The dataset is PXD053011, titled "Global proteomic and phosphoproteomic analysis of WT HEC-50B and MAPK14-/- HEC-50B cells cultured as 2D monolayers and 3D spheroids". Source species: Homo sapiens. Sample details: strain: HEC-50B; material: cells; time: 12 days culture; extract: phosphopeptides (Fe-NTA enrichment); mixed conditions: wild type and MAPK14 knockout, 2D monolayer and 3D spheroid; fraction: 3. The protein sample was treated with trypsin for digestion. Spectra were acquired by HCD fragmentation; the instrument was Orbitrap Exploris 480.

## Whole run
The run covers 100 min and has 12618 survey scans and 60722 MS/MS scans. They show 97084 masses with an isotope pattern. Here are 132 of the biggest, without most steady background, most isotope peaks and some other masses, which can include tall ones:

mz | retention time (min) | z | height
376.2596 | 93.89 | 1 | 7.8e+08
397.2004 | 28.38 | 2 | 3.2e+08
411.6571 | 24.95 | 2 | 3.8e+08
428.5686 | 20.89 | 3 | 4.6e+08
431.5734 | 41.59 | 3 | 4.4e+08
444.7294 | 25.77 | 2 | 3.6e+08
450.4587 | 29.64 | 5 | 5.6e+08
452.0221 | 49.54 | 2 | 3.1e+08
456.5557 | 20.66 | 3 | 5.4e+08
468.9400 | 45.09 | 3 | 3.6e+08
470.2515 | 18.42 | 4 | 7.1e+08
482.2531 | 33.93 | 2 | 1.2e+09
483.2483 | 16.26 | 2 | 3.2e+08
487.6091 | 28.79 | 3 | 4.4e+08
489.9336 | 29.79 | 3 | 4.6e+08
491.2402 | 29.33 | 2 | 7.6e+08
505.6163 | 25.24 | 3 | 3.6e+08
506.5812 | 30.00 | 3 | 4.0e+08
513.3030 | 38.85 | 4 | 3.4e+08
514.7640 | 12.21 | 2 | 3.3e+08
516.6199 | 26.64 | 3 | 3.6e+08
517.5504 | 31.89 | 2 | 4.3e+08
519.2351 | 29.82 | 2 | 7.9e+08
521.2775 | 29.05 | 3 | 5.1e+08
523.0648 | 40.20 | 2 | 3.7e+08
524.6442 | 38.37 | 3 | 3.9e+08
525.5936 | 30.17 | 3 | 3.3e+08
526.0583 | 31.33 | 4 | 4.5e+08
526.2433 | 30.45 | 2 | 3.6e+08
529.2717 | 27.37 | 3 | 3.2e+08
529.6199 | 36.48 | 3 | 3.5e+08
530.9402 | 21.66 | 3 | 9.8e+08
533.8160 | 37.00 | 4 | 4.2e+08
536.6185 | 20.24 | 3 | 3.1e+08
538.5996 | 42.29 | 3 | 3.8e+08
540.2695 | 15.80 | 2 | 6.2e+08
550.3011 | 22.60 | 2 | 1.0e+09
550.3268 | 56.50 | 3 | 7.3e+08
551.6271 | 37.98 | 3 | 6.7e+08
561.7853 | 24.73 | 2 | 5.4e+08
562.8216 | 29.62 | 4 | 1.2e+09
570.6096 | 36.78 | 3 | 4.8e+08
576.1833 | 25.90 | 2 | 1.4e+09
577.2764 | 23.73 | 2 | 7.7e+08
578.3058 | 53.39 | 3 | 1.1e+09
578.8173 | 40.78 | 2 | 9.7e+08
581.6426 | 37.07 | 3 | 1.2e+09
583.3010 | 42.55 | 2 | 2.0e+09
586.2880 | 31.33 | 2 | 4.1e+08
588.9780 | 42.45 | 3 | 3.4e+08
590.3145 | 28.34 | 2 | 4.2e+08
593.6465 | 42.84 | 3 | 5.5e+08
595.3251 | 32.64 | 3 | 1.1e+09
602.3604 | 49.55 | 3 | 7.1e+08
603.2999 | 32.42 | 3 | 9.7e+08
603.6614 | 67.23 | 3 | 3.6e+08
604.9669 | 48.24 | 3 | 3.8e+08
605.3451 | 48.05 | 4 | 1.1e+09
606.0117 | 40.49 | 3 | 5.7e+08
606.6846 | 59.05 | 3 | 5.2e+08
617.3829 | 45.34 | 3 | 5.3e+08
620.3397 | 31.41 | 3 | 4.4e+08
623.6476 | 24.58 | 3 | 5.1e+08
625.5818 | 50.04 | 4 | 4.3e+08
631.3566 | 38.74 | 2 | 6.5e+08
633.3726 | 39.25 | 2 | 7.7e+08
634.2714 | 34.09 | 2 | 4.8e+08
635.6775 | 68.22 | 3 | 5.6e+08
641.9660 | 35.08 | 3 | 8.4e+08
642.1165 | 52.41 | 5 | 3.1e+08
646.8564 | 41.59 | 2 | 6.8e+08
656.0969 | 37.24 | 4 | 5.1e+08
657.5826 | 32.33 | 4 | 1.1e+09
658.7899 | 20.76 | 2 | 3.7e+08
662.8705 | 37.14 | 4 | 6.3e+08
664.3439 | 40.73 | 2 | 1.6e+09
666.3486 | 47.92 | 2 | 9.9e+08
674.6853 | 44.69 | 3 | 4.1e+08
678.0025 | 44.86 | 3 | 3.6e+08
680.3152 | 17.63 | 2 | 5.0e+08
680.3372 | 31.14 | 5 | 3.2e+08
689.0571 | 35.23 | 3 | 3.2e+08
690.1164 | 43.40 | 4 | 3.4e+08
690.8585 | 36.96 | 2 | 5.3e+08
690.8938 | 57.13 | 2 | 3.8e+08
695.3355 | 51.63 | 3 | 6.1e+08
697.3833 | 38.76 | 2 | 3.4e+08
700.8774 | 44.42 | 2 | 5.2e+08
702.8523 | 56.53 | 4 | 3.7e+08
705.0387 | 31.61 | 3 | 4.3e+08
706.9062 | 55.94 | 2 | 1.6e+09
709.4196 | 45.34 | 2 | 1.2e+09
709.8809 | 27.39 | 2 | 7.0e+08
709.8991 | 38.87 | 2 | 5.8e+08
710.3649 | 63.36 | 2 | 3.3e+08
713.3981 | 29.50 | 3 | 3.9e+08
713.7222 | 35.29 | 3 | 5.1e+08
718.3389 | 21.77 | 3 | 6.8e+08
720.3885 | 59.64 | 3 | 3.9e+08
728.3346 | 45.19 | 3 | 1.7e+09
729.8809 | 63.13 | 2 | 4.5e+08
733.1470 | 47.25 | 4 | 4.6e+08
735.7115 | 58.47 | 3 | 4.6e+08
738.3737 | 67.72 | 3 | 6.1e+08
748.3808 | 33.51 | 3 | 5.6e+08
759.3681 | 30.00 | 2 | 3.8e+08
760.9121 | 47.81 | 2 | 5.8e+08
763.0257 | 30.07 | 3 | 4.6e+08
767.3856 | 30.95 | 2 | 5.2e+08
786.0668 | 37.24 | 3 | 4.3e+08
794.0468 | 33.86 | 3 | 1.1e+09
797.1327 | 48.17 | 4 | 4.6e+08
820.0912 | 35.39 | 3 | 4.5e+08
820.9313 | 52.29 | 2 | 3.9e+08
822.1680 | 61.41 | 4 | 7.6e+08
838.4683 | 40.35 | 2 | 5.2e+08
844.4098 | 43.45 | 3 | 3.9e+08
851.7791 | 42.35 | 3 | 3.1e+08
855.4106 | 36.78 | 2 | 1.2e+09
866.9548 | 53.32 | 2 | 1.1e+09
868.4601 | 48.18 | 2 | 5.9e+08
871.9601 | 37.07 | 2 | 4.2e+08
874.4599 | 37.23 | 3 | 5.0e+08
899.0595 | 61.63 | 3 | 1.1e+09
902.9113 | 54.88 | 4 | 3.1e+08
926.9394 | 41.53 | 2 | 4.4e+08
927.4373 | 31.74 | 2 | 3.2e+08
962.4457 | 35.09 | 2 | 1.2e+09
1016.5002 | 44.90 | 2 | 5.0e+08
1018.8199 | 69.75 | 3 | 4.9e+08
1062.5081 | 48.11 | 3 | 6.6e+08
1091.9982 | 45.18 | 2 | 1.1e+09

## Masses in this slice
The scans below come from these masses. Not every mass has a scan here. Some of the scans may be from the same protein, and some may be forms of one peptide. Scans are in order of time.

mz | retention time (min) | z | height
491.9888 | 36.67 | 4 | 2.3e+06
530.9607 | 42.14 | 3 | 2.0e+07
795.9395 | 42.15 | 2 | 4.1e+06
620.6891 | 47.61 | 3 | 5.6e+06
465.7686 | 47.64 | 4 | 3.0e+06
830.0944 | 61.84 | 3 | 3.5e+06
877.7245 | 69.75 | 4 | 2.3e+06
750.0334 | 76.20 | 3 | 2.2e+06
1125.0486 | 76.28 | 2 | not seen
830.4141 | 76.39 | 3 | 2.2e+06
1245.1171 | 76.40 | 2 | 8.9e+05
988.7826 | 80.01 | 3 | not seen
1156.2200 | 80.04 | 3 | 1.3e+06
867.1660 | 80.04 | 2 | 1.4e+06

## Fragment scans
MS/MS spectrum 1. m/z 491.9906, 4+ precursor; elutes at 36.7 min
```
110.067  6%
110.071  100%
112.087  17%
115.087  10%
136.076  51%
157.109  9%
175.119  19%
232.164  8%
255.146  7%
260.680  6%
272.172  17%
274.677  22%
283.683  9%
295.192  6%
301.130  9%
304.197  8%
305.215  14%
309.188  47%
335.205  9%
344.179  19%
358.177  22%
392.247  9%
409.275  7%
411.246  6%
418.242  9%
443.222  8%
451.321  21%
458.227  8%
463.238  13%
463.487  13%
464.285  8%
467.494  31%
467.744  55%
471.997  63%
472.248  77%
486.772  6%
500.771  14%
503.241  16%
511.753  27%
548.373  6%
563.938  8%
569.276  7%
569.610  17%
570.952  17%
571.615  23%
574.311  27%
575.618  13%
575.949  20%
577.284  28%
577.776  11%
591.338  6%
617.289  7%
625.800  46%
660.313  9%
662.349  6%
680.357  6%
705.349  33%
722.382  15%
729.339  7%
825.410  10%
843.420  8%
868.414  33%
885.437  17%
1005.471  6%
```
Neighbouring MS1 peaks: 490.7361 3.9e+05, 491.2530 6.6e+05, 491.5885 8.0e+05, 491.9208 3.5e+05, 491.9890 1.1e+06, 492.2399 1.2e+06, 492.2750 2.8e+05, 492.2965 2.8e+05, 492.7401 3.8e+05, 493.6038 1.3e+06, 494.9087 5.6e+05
Identified fragments: 175.119: y1 +R, 272.172: y2 +P, 591.338: y4 +YR, 722.382: y5 +M, 885.437: y6 +Y, 443.222: y6(2+), 511.753: y7(2+) +H, 625.800: y9(2+) +PM, 392.247: b1 +[TMTpro]-S, 274.677: b2(2+) +R, 358.177: b3(2+) +S[Phospho], 157.109: y1-H2O, 255.146: y2-NH3, 411.246: y3-NH3, 574.311: y4-NH3, 705.349: y5-NH3, 868.414: y6-NH3, 1005.471: y7-NH3, 503.241: y7-NH3(2+), 617.289: y9-NH3(2+), 660.313: y10-H3PO4(2+), 309.188: b3-H3PO4(2+), 467.494: p-H3PO4(4+), 301.130: internal-HY, 110.071: immonium H, 112.087: immonium R-NH3, 136.076: immonium Y, 305.215: tag ion, 467.744: p-H3PO4(4+)+i
First choice: [TMTpro]-SRS[Phospho]PMHYMYRPR
Match confidence: almost certain
Source protein: Zinc finger protein 638 (ZNF638, Q14966)

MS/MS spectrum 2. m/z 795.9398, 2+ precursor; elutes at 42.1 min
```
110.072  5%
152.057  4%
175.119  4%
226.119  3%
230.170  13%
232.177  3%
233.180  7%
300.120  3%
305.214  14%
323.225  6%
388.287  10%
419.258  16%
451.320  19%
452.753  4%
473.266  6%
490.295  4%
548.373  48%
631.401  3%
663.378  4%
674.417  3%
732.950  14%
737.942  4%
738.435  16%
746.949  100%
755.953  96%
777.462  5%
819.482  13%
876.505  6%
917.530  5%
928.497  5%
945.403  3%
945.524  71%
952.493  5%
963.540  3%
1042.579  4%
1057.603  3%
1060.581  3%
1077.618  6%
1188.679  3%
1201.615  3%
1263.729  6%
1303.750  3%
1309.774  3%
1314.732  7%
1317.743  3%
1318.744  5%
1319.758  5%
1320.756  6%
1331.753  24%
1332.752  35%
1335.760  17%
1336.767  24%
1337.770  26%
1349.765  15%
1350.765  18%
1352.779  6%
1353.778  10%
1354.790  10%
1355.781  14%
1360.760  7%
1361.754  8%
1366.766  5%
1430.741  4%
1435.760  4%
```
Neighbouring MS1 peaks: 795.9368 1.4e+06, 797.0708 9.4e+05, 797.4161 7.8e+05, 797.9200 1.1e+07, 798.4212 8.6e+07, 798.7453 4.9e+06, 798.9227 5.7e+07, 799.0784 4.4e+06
Identified fragments: 451.320: y1 +K[TMTpro], 548.373: y2 +P, 928.497: y5 +RGS[Phospho], 419.258: b1 +[TMTpro]-N, 663.378: b3 +PF, 819.482: b4 +R, 876.505: b5 +G, 674.417: y4-H3PO4, 945.524: b6-H3PO4, 473.266: b6-H3PO4(2+), 1042.579: b7-H3PO4, 746.949: p-H3PO4(2+), 305.214: tag ion
First choice: [TMTpro]-NPFRGS[Phospho]PK[TMTpro]
Match confidence: highly likely
Source protein: Zinc finger protein 638 (ZNF638, Q14966)

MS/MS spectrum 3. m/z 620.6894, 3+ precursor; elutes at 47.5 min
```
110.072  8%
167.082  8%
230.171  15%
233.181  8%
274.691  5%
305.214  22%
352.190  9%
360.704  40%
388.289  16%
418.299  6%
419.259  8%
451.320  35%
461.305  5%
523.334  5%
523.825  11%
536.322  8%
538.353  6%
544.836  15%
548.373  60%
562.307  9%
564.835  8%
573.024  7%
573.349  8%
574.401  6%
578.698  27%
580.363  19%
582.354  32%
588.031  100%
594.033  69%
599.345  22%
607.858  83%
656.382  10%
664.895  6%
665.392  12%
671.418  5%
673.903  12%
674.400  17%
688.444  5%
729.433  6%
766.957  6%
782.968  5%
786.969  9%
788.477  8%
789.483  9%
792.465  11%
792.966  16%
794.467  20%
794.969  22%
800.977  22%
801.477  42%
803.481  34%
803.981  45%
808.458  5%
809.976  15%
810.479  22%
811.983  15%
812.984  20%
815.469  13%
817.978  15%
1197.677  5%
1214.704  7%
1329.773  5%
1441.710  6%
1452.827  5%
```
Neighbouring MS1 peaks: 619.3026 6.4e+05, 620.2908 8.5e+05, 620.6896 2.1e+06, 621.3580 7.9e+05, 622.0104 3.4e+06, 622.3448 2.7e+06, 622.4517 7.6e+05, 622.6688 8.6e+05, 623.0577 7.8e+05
Relative to scan 2, the neutral mass is about 269.18 Da heavier. Recurring here: that scan's y1 and y2. Moved by the same mass: scan 2's b1 to 688.444 (b3 here).
Identified fragments: 451.320: y1 +K[TMTpro], 548.373: y2 +P, 274.691: y2(2+), 418.299: b1 +[TMTpro]-I, 574.401: b2 +R, 688.444: b3 +N, 544.836: b6(2+) +PFR, 573.349: b7(2+) +G, 671.418: b3-NH3, 536.322: b6-NH3(2+), 564.835: b7-NH3(2+), 1214.704: b8-H3PO4, 607.858: b8-H3PO4(2+), 656.382: b9-H3PO4(2+), 588.031: p-H3PO4(3+), 305.214: tag ion
First choice: [TMTpro]-IRNPFRGS[Phospho]PK[TMTpro]
Match confidence: almost certain
Source protein: Zinc finger protein 638 (ZNF638, Q14966)

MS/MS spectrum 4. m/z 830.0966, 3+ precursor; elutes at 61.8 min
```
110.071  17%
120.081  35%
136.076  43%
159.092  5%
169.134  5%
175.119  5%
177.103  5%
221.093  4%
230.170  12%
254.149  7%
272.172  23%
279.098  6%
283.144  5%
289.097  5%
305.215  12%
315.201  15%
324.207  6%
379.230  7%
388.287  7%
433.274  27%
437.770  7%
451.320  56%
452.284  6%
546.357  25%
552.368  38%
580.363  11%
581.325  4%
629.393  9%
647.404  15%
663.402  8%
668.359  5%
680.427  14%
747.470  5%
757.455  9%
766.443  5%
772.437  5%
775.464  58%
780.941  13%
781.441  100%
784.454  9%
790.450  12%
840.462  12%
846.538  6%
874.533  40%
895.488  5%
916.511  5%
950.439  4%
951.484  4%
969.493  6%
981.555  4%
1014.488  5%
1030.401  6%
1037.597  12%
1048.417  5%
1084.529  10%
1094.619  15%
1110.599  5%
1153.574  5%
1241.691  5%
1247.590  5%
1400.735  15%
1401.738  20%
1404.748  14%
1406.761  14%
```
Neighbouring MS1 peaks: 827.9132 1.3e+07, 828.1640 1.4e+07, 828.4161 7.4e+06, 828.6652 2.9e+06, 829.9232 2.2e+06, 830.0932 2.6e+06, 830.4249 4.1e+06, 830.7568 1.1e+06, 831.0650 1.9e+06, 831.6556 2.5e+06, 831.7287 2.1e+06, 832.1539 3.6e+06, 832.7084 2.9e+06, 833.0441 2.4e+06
Identified fragments: 451.320: y1 +K[TMTpro], 552.368: y2 +T, 680.427: y3 +Q, 840.462: y4 +C[Carbamidomethyl], 969.493: y5 +E, 1084.529: y6 +D, 1247.590: y7 +Y, 433.274: b1 +[TMTpro]-Q, 546.357: b2 +I, 647.404: b3 +T, 775.464: b4 +Q, 874.533: b5 +V, 1037.597: b6 +Y, 1094.619: b7 +G, 1241.691: b8 +F, 1404.748: b9 +Y, 663.402: y3-NH3, 951.484: y5-H2O, 629.393: b3-H2O, 757.455: b4-H2O, 747.470: a4, 846.538: a5, 221.093: internal-YG, 279.098: internal-YD, 289.097: internal-C[Carbamidomethyl]Q, 120.081: immonium F, 136.076: immonium Y, 305.215: tag ion
First choice: [TMTpro]-QITQVYGFYDEC[Carbamidomethyl]QTK[TMTpro]
Match confidence: almost certain
Source protein: Serine/threonine-protein phosphatase 6 catalytic subunit (PPP6C, O00743)

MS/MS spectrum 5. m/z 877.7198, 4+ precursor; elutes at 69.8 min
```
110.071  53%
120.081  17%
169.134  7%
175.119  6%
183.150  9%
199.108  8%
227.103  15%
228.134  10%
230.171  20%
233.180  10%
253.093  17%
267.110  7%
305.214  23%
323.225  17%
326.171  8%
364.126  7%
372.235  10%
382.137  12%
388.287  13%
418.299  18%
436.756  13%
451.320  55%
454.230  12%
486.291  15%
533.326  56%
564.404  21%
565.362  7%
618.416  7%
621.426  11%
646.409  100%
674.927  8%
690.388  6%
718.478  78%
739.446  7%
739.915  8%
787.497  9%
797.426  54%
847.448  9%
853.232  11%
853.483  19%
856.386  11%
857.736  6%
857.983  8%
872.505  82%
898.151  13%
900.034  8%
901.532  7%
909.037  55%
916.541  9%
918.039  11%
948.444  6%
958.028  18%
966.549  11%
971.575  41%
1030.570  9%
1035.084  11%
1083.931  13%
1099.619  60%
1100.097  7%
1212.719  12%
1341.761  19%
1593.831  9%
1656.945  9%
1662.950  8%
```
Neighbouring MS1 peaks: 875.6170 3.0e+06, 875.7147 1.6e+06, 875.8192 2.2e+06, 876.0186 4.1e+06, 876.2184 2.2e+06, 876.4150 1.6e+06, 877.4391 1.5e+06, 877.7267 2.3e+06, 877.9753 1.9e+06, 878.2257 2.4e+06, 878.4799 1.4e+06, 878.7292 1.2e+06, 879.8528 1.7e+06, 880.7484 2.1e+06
Identified fragments: 451.320: y1 +K[TMTpro], 564.404: y2 +L, 621.426: y3 +G, 718.478: y4 +P, 958.028: y11(2+), 418.299: b1 +[TMTpro]-I, 533.326: b2 +D, 646.409: b3 +L, 872.505: b5 +PE, 971.575: b6 +V, 1212.719: b8 +QI, 1341.761: b9 +E, 739.915: b10(2+) +H, 1593.831: b11 +D, 797.426: b11(2+), 787.497: y5-H3PO4, 916.541: y6-H3PO4, 674.927: y7-H3PO4(2+), 739.446: y8-H3PO4(2+), 909.037: y11-H3PO4(2+), 966.549: y12-H3PO4(2+), 1035.084: y13-H3PO4(2+), 618.416: a3, 853.232: p-H3PO4(4+), 199.108: internal-PE-CO, 227.103: internal-PE, 228.134: internal-VQ, 253.093: internal-HD, 267.110: internal-EH, 326.171: internal-DLP, 364.126: internal-EHD-H2O, 382.137: internal-EHD, 454.230: internal-PEVQ, 901.532: internal-PELEK[TMTpro], 1030.570: internal-PELEK[TMTpro]E, 110.071: immonium H, 305.214: tag ion, 853.483: p-H3PO4(4+)+i
First choice: [TMTpro]-IDLPEVQIEHDPELEK[TMTpro]ES[Phospho]PGLK[TMTpro]
Match confidence: highly likely
Source protein: Zinc finger protein 638 (ZNF638, Q14966)

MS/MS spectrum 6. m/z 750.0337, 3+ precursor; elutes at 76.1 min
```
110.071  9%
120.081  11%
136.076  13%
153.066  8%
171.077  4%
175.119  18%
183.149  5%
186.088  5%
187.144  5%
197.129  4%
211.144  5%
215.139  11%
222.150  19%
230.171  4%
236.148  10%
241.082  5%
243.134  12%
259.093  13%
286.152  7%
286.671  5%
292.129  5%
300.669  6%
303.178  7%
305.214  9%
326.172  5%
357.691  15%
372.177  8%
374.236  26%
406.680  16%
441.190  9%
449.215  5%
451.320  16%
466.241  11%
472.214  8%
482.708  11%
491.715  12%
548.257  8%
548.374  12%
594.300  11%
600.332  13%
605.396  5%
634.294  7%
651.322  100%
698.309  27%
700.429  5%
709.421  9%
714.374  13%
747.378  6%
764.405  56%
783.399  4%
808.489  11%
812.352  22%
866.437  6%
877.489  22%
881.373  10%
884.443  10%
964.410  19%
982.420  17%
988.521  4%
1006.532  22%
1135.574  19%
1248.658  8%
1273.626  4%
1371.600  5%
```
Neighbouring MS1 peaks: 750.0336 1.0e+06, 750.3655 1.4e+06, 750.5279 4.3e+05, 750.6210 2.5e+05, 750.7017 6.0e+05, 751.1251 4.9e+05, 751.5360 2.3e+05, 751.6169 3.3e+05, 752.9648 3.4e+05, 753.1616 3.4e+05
Identified fragments: 175.119: y1 +R, 303.178: y2 +Q, 466.241: y3 +Y, 594.300: y4 +Q, 651.322: y5 +G, 764.405: y6 +L, 877.489: y7 +I, 1006.532: y8 +E, 1135.574: y9 +E, 1248.658: y10 +L, 472.214: b1 +[TMTpro]-S[Phospho], 698.309: b3 +PE, 812.352: b4 +N, 1371.600: b9, 286.152: y2-NH3, 449.215: y3-NH3, 634.294: y5-NH3, 747.378: y6-NH3, 988.521: y8-H2O, 600.332: b3-H3PO4, 714.374: b4-H3PO4, 881.373: b5-H2O, 982.420: b6-H2O, 1273.626: b9-H3PO4, 186.088: internal-GQ, 187.144: internal-TL-CO, 197.129: internal-TL-H2O, 215.139: internal-TL, 241.082: internal-EE-H2O, 243.134: internal-LE, 259.093: internal-EE, 292.129: internal-QY, 372.177: internal-LEE, 136.076: immonium Y, 305.214: tag ion
First choice: [TMTpro]-S[Phospho]PENSTLEEILGQYQR
Match confidence: almost certain
Source protein: Serologically defined colon cancer antigen 8 (SDCCAG8, Q86SQ7)

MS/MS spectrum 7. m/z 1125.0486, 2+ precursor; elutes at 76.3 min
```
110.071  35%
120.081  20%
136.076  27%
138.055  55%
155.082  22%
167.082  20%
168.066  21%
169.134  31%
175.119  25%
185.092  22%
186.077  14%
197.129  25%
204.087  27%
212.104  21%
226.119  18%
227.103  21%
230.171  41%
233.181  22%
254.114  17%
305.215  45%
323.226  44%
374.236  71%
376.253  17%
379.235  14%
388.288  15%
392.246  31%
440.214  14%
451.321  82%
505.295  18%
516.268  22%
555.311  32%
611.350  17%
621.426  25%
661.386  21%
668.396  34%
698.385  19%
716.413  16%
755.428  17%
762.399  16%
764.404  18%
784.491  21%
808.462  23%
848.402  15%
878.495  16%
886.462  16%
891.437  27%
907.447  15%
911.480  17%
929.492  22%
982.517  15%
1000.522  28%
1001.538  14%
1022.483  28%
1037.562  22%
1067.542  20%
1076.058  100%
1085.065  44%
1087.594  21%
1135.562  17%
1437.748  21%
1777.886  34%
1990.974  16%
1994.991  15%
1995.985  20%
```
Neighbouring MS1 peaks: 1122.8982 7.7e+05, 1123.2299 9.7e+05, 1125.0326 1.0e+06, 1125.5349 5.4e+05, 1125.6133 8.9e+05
Identified fragments: 175.119: y1 +R, 764.404: y6, 1135.562: y9 +EEI, 392.246: b1 +[TMTpro]-S, 136.076: immonium Y, 305.215: tag ion
First choice: [TMTpro]-SPENS[Phospho]TLEEILGQYQR selected as M+1
Match confidence: less likely
Could also be: [TMTpro]-S[Phospho]PENSTLEEILGQYQR selected as M+1, less likely; [TMTpro]-SPENST[Phospho]LEEILGQYQR selected as M+1, less likely
Source protein: Serologically defined colon cancer antigen 8 (SDCCAG8, Q86SQ7), if the peptide is right

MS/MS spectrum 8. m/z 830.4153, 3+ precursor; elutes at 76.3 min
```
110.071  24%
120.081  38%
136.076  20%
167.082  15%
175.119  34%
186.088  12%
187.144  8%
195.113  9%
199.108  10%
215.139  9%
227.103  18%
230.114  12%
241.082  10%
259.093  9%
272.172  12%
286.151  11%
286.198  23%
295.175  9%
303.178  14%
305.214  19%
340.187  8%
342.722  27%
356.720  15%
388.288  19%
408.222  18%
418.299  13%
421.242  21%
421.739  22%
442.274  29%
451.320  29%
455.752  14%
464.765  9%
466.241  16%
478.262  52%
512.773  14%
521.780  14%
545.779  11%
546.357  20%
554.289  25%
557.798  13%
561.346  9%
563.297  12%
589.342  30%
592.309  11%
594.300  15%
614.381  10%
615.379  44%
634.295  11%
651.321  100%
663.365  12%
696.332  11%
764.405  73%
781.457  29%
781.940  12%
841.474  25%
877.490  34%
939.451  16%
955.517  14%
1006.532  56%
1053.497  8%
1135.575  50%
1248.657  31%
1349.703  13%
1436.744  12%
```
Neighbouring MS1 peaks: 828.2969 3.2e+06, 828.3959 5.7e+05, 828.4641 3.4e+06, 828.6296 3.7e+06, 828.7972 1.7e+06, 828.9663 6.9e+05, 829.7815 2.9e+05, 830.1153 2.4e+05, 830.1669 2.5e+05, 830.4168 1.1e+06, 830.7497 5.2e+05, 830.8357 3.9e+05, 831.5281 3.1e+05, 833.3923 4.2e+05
Compared with scan 6, this peptide measures about 241.14 Da heavier. Shared peaks include that scan's y3, y4, y5, y6, y7, y8, y9 and y10. Shifted by that mass: scan 6's b3 to 939.451 (b5 here), b4 to 1053.497 (b6 here).
Identified fragments: 175.119: y1 +R, 303.178: y2 +Q, 466.241: y3 +Y, 594.300: y4 +Q, 651.321: y5 +G, 764.405: y6 +L, 877.490: y7 +I, 1006.532: y8 +E, 1135.575: y9 +E, 1248.657: y10 +L, 1349.703: y11 +T, 1436.744: y12 +S, 546.357: b2 +[Acetyl]-AK[TMTpro], 939.451: b5 +S[Phospho]PE, 1053.497: b6 +N, 286.151: y2-NH3, 634.295: y5-NH3, 615.379: b3-H3PO4, 696.332: b3-NH3, 356.720: b4-H3PO4(2+), 841.474: b5-H3PO4, 421.242: b5-H3PO4(2+), 955.517: b6-H3PO4, 478.262: b6-H3PO4(2+), 521.780: b7-H3PO4(2+), 186.088: internal-GQ, 187.144: internal-TL-CO, 199.108: internal-PE-CO, 215.139: internal-TL, 227.103: internal-PE, 241.082: internal-EE-H2O, 259.093: internal-EE, 136.076: immonium Y, 305.214: tag ion, 421.739: b5-H3PO4(2+)+i
First choice: [Acetyl]-AK[TMTpro]S[Phospho]PENSTLEEILGQYQR
Match confidence: almost certain
Source protein: Serologically defined colon cancer antigen 8 (SDCCAG8, Q86SQ7)

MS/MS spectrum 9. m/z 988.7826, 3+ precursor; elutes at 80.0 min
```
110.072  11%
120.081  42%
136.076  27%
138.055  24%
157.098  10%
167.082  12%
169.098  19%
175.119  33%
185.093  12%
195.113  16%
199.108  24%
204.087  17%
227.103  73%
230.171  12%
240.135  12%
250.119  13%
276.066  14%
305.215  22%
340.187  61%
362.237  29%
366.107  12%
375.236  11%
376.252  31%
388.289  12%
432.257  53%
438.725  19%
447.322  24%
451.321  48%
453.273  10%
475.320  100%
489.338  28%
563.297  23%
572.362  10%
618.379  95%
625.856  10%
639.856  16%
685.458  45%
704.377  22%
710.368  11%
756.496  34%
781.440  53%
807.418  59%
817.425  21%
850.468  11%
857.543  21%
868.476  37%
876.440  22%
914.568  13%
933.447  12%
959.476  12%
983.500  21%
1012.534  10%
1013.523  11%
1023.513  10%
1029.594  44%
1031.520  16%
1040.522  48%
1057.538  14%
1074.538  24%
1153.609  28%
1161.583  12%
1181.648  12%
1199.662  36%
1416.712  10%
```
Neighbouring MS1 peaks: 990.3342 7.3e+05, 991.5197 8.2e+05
Identified fragments: 175.119: y1 +R, 489.338: b2 +[TMTpro]-LA, 781.440: b4 +YE, 868.476: b5 +S, 983.500: b6 +D, 1040.522: b7 +G, 1153.609: b8 +I, 850.468: b5-H2O, 1012.534: a7, 136.076: immonium Y, 305.215: tag ion
First choice: [TMTpro]-LAYESDGIVVS[Phospho]NDT[Phospho]YRDLQGER
Match confidence: less likely
Could also be: [TMTpro]-LAYESDGIVVS[Phospho]NDTY[Phospho]RDLQGER, less likely; [TMTpro]-LAYESDGIVVSNDT[Phospho]Y[Phospho]RDLQGER, less likely
Source protein: Endoribonuclease ZC3H12A (ZC3H12A, Q5D1E8), if the peptide is right

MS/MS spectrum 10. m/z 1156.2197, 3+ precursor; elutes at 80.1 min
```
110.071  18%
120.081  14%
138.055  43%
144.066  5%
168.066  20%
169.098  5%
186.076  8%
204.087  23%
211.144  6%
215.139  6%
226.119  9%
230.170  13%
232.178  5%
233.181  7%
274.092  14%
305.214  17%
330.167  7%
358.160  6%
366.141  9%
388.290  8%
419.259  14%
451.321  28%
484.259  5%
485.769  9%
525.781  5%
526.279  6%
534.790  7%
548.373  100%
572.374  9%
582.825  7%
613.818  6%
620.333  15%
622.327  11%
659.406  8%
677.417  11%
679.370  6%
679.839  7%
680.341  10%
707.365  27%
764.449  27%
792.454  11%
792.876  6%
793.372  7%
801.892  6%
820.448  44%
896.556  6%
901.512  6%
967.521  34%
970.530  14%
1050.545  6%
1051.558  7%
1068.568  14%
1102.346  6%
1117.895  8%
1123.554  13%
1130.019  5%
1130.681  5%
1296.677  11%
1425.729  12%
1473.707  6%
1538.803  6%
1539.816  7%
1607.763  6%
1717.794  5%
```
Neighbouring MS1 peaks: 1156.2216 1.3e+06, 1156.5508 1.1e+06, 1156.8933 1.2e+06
Identified fragments: 451.321: y1 +K[TMTpro], 548.373: y2 +P, 677.417: y3 +E, 764.449: y4 +S, 901.512: y5 +H, 419.259: b1 +[TMTpro]-N, 620.333: b3 +SN, 707.365: b4 +S, 820.448: b5 +L, 967.521: b6 +F, 1068.568: b7 +T, 1296.677: b9 +LD, 1425.729: b10 +E, 1538.803: b11 +L, 659.406: y3-H2O, 970.530: y6-H3PO4, 485.769: y6-H3PO4(2+), 622.327: y8-H3PO4(2+), 679.839: y9-H3PO4(2+), 1473.707: y10-H3PO4, 679.370: a4, 792.454: a5, 215.139: internal-TL, 330.167: internal-TLD, 358.160: internal-LDE, 110.071: immonium H, 120.081: immonium F, 305.214: tag ion, 680.341: y9-H3PO4(2+)+i, 1539.816: b11+i
First choice: [TMTpro]-NSNSLFTLDELIDQDDC[Carbamidomethyl]IS[Phospho]HSEPK[TMTpro] selected as M+1
Match confidence: almost certain
Source protein: Zinc finger protein 638 (ZNF638, Q14966)

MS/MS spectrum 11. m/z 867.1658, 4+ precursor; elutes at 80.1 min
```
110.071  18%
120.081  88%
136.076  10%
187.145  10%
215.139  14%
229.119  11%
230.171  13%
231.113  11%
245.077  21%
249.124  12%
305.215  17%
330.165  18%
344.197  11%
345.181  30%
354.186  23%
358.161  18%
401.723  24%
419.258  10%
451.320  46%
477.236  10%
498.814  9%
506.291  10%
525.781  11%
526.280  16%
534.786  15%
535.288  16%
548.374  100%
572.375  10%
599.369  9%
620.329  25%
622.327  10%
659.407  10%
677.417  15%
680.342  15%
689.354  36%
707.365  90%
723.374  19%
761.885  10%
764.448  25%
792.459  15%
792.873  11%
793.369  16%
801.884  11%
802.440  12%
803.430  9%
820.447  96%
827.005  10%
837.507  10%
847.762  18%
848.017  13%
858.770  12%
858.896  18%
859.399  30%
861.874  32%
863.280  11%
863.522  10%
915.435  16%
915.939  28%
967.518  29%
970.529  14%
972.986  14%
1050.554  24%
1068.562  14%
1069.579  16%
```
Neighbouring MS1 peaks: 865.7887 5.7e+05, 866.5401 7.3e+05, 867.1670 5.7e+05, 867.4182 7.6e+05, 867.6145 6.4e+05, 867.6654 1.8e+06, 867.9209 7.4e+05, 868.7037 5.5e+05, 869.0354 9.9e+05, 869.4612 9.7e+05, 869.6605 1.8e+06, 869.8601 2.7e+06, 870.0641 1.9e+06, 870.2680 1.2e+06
Identified fragments: 451.320: y1 +K[TMTpro], 548.374: y2 +P, 677.417: y3 +E, 764.448: y4 +S, 419.258: b1 +[TMTpro]-N, 506.291: b2 +S, 620.329: b3 +N, 707.365: b4 +S, 820.447: b5 +L, 967.518: b6 +F, 1068.562: b7 +T, 659.407: y3-H2O, 970.529: y6-H3PO4, 622.327: y8-H3PO4(2+), 858.896: y12-H3PO4(2+), 915.435: y13-H3PO4(2+), 689.354: b4-H2O, 802.440: b5-H2O, 803.430: b5-NH3, 1050.554: b7-H2O, 792.459: a5, 187.145: internal-TL-CO, 215.139: internal-TL, 229.119: internal-LD, 231.113: internal-FT-H2O, 245.077: internal-DE, 249.124: internal-FT, 330.165: internal-TLD, 358.161: internal-LDE, 477.236: internal-FTLD, 110.071: immonium H, 120.081: immonium F, 305.215: tag ion, 859.399: y12-H3PO4(2+)+i, 915.939: y13-H3PO4(2+)+i
First choice: [TMTpro]-NSNSLFTLDELIDQDDC[Carbamidomethyl]IS[Phospho]HSEPK[TMTpro]
Match confidence: almost certain
Source protein: Zinc finger protein 638 (ZNF638, Q14966)

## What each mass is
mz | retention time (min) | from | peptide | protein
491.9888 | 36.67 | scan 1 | [TMTpro]-SRS[Phospho]PMHYMYRPR | ZNF638
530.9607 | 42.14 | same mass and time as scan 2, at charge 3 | [TMTpro]-NPFRGS[Phospho]PK[TMTpro] | ZNF638
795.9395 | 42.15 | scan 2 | [TMTpro]-NPFRGS[Phospho]PK[TMTpro] | ZNF638
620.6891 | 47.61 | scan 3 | [TMTpro]-IRNPFRGS[Phospho]PK[TMTpro] | ZNF638
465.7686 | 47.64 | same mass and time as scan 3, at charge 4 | [TMTpro]-IRNPFRGS[Phospho]PK[TMTpro] | ZNF638
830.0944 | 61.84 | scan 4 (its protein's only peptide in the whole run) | [TMTpro]-QITQVYGFYDEC[Carbamidomethyl]QTK[TMTpro] | PPP6C (rests on one peptide)
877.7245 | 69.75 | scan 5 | [TMTpro]-IDLPEVQIEHDPELEK[TMTpro]ES[Phospho]PGLK[TMTpro] | ZNF638
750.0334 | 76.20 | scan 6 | [TMTpro]-S[Phospho]PENSTLEEILGQYQR | SDCCAG8
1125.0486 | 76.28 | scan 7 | [TMTpro]-SPENS[Phospho]TLEEILGQYQR selected as M+1 (only a guess) | SDCCAG8, if the peptide is right
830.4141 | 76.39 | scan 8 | [Acetyl]-AK[TMTpro]S[Phospho]PENSTLEEILGQYQR | SDCCAG8
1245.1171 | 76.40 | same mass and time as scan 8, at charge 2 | [Acetyl]-AK[TMTpro]S[Phospho]PENSTLEEILGQYQR | SDCCAG8
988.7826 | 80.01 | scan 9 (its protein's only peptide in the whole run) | [TMTpro]-LAYESDGIVVS[Phospho]NDT[Phospho]YRDLQGER (only a guess) | ZC3H12A, if the peptide is right (rests on one peptide)
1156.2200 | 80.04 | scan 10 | [TMTpro]-NSNSLFTLDELIDQDDC[Carbamidomethyl]IS[Phospho]HSEPK[TMTpro] selected as M+1 | ZNF638
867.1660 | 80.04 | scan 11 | [TMTpro]-NSNSLFTLDELIDQDDC[Carbamidomethyl]IS[Phospho]HSEPK[TMTpro] | ZNF638

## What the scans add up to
- Scans 1, 2, 3, 5, 10 and 11: 5 peptides of Zinc finger protein 638 (ZNF638, Q14966). These scans cover residues 508-519, 545-554, 1083-1104 and 1638-1661 of its 1978 residues.
- Scans 6 and 8: 2 peptides of Serologically defined colon cancer antigen 8 (SDCCAG8, Q86SQ7). These scans cover residues 2-19 of its 713 residues. Scan 7 may belong here too.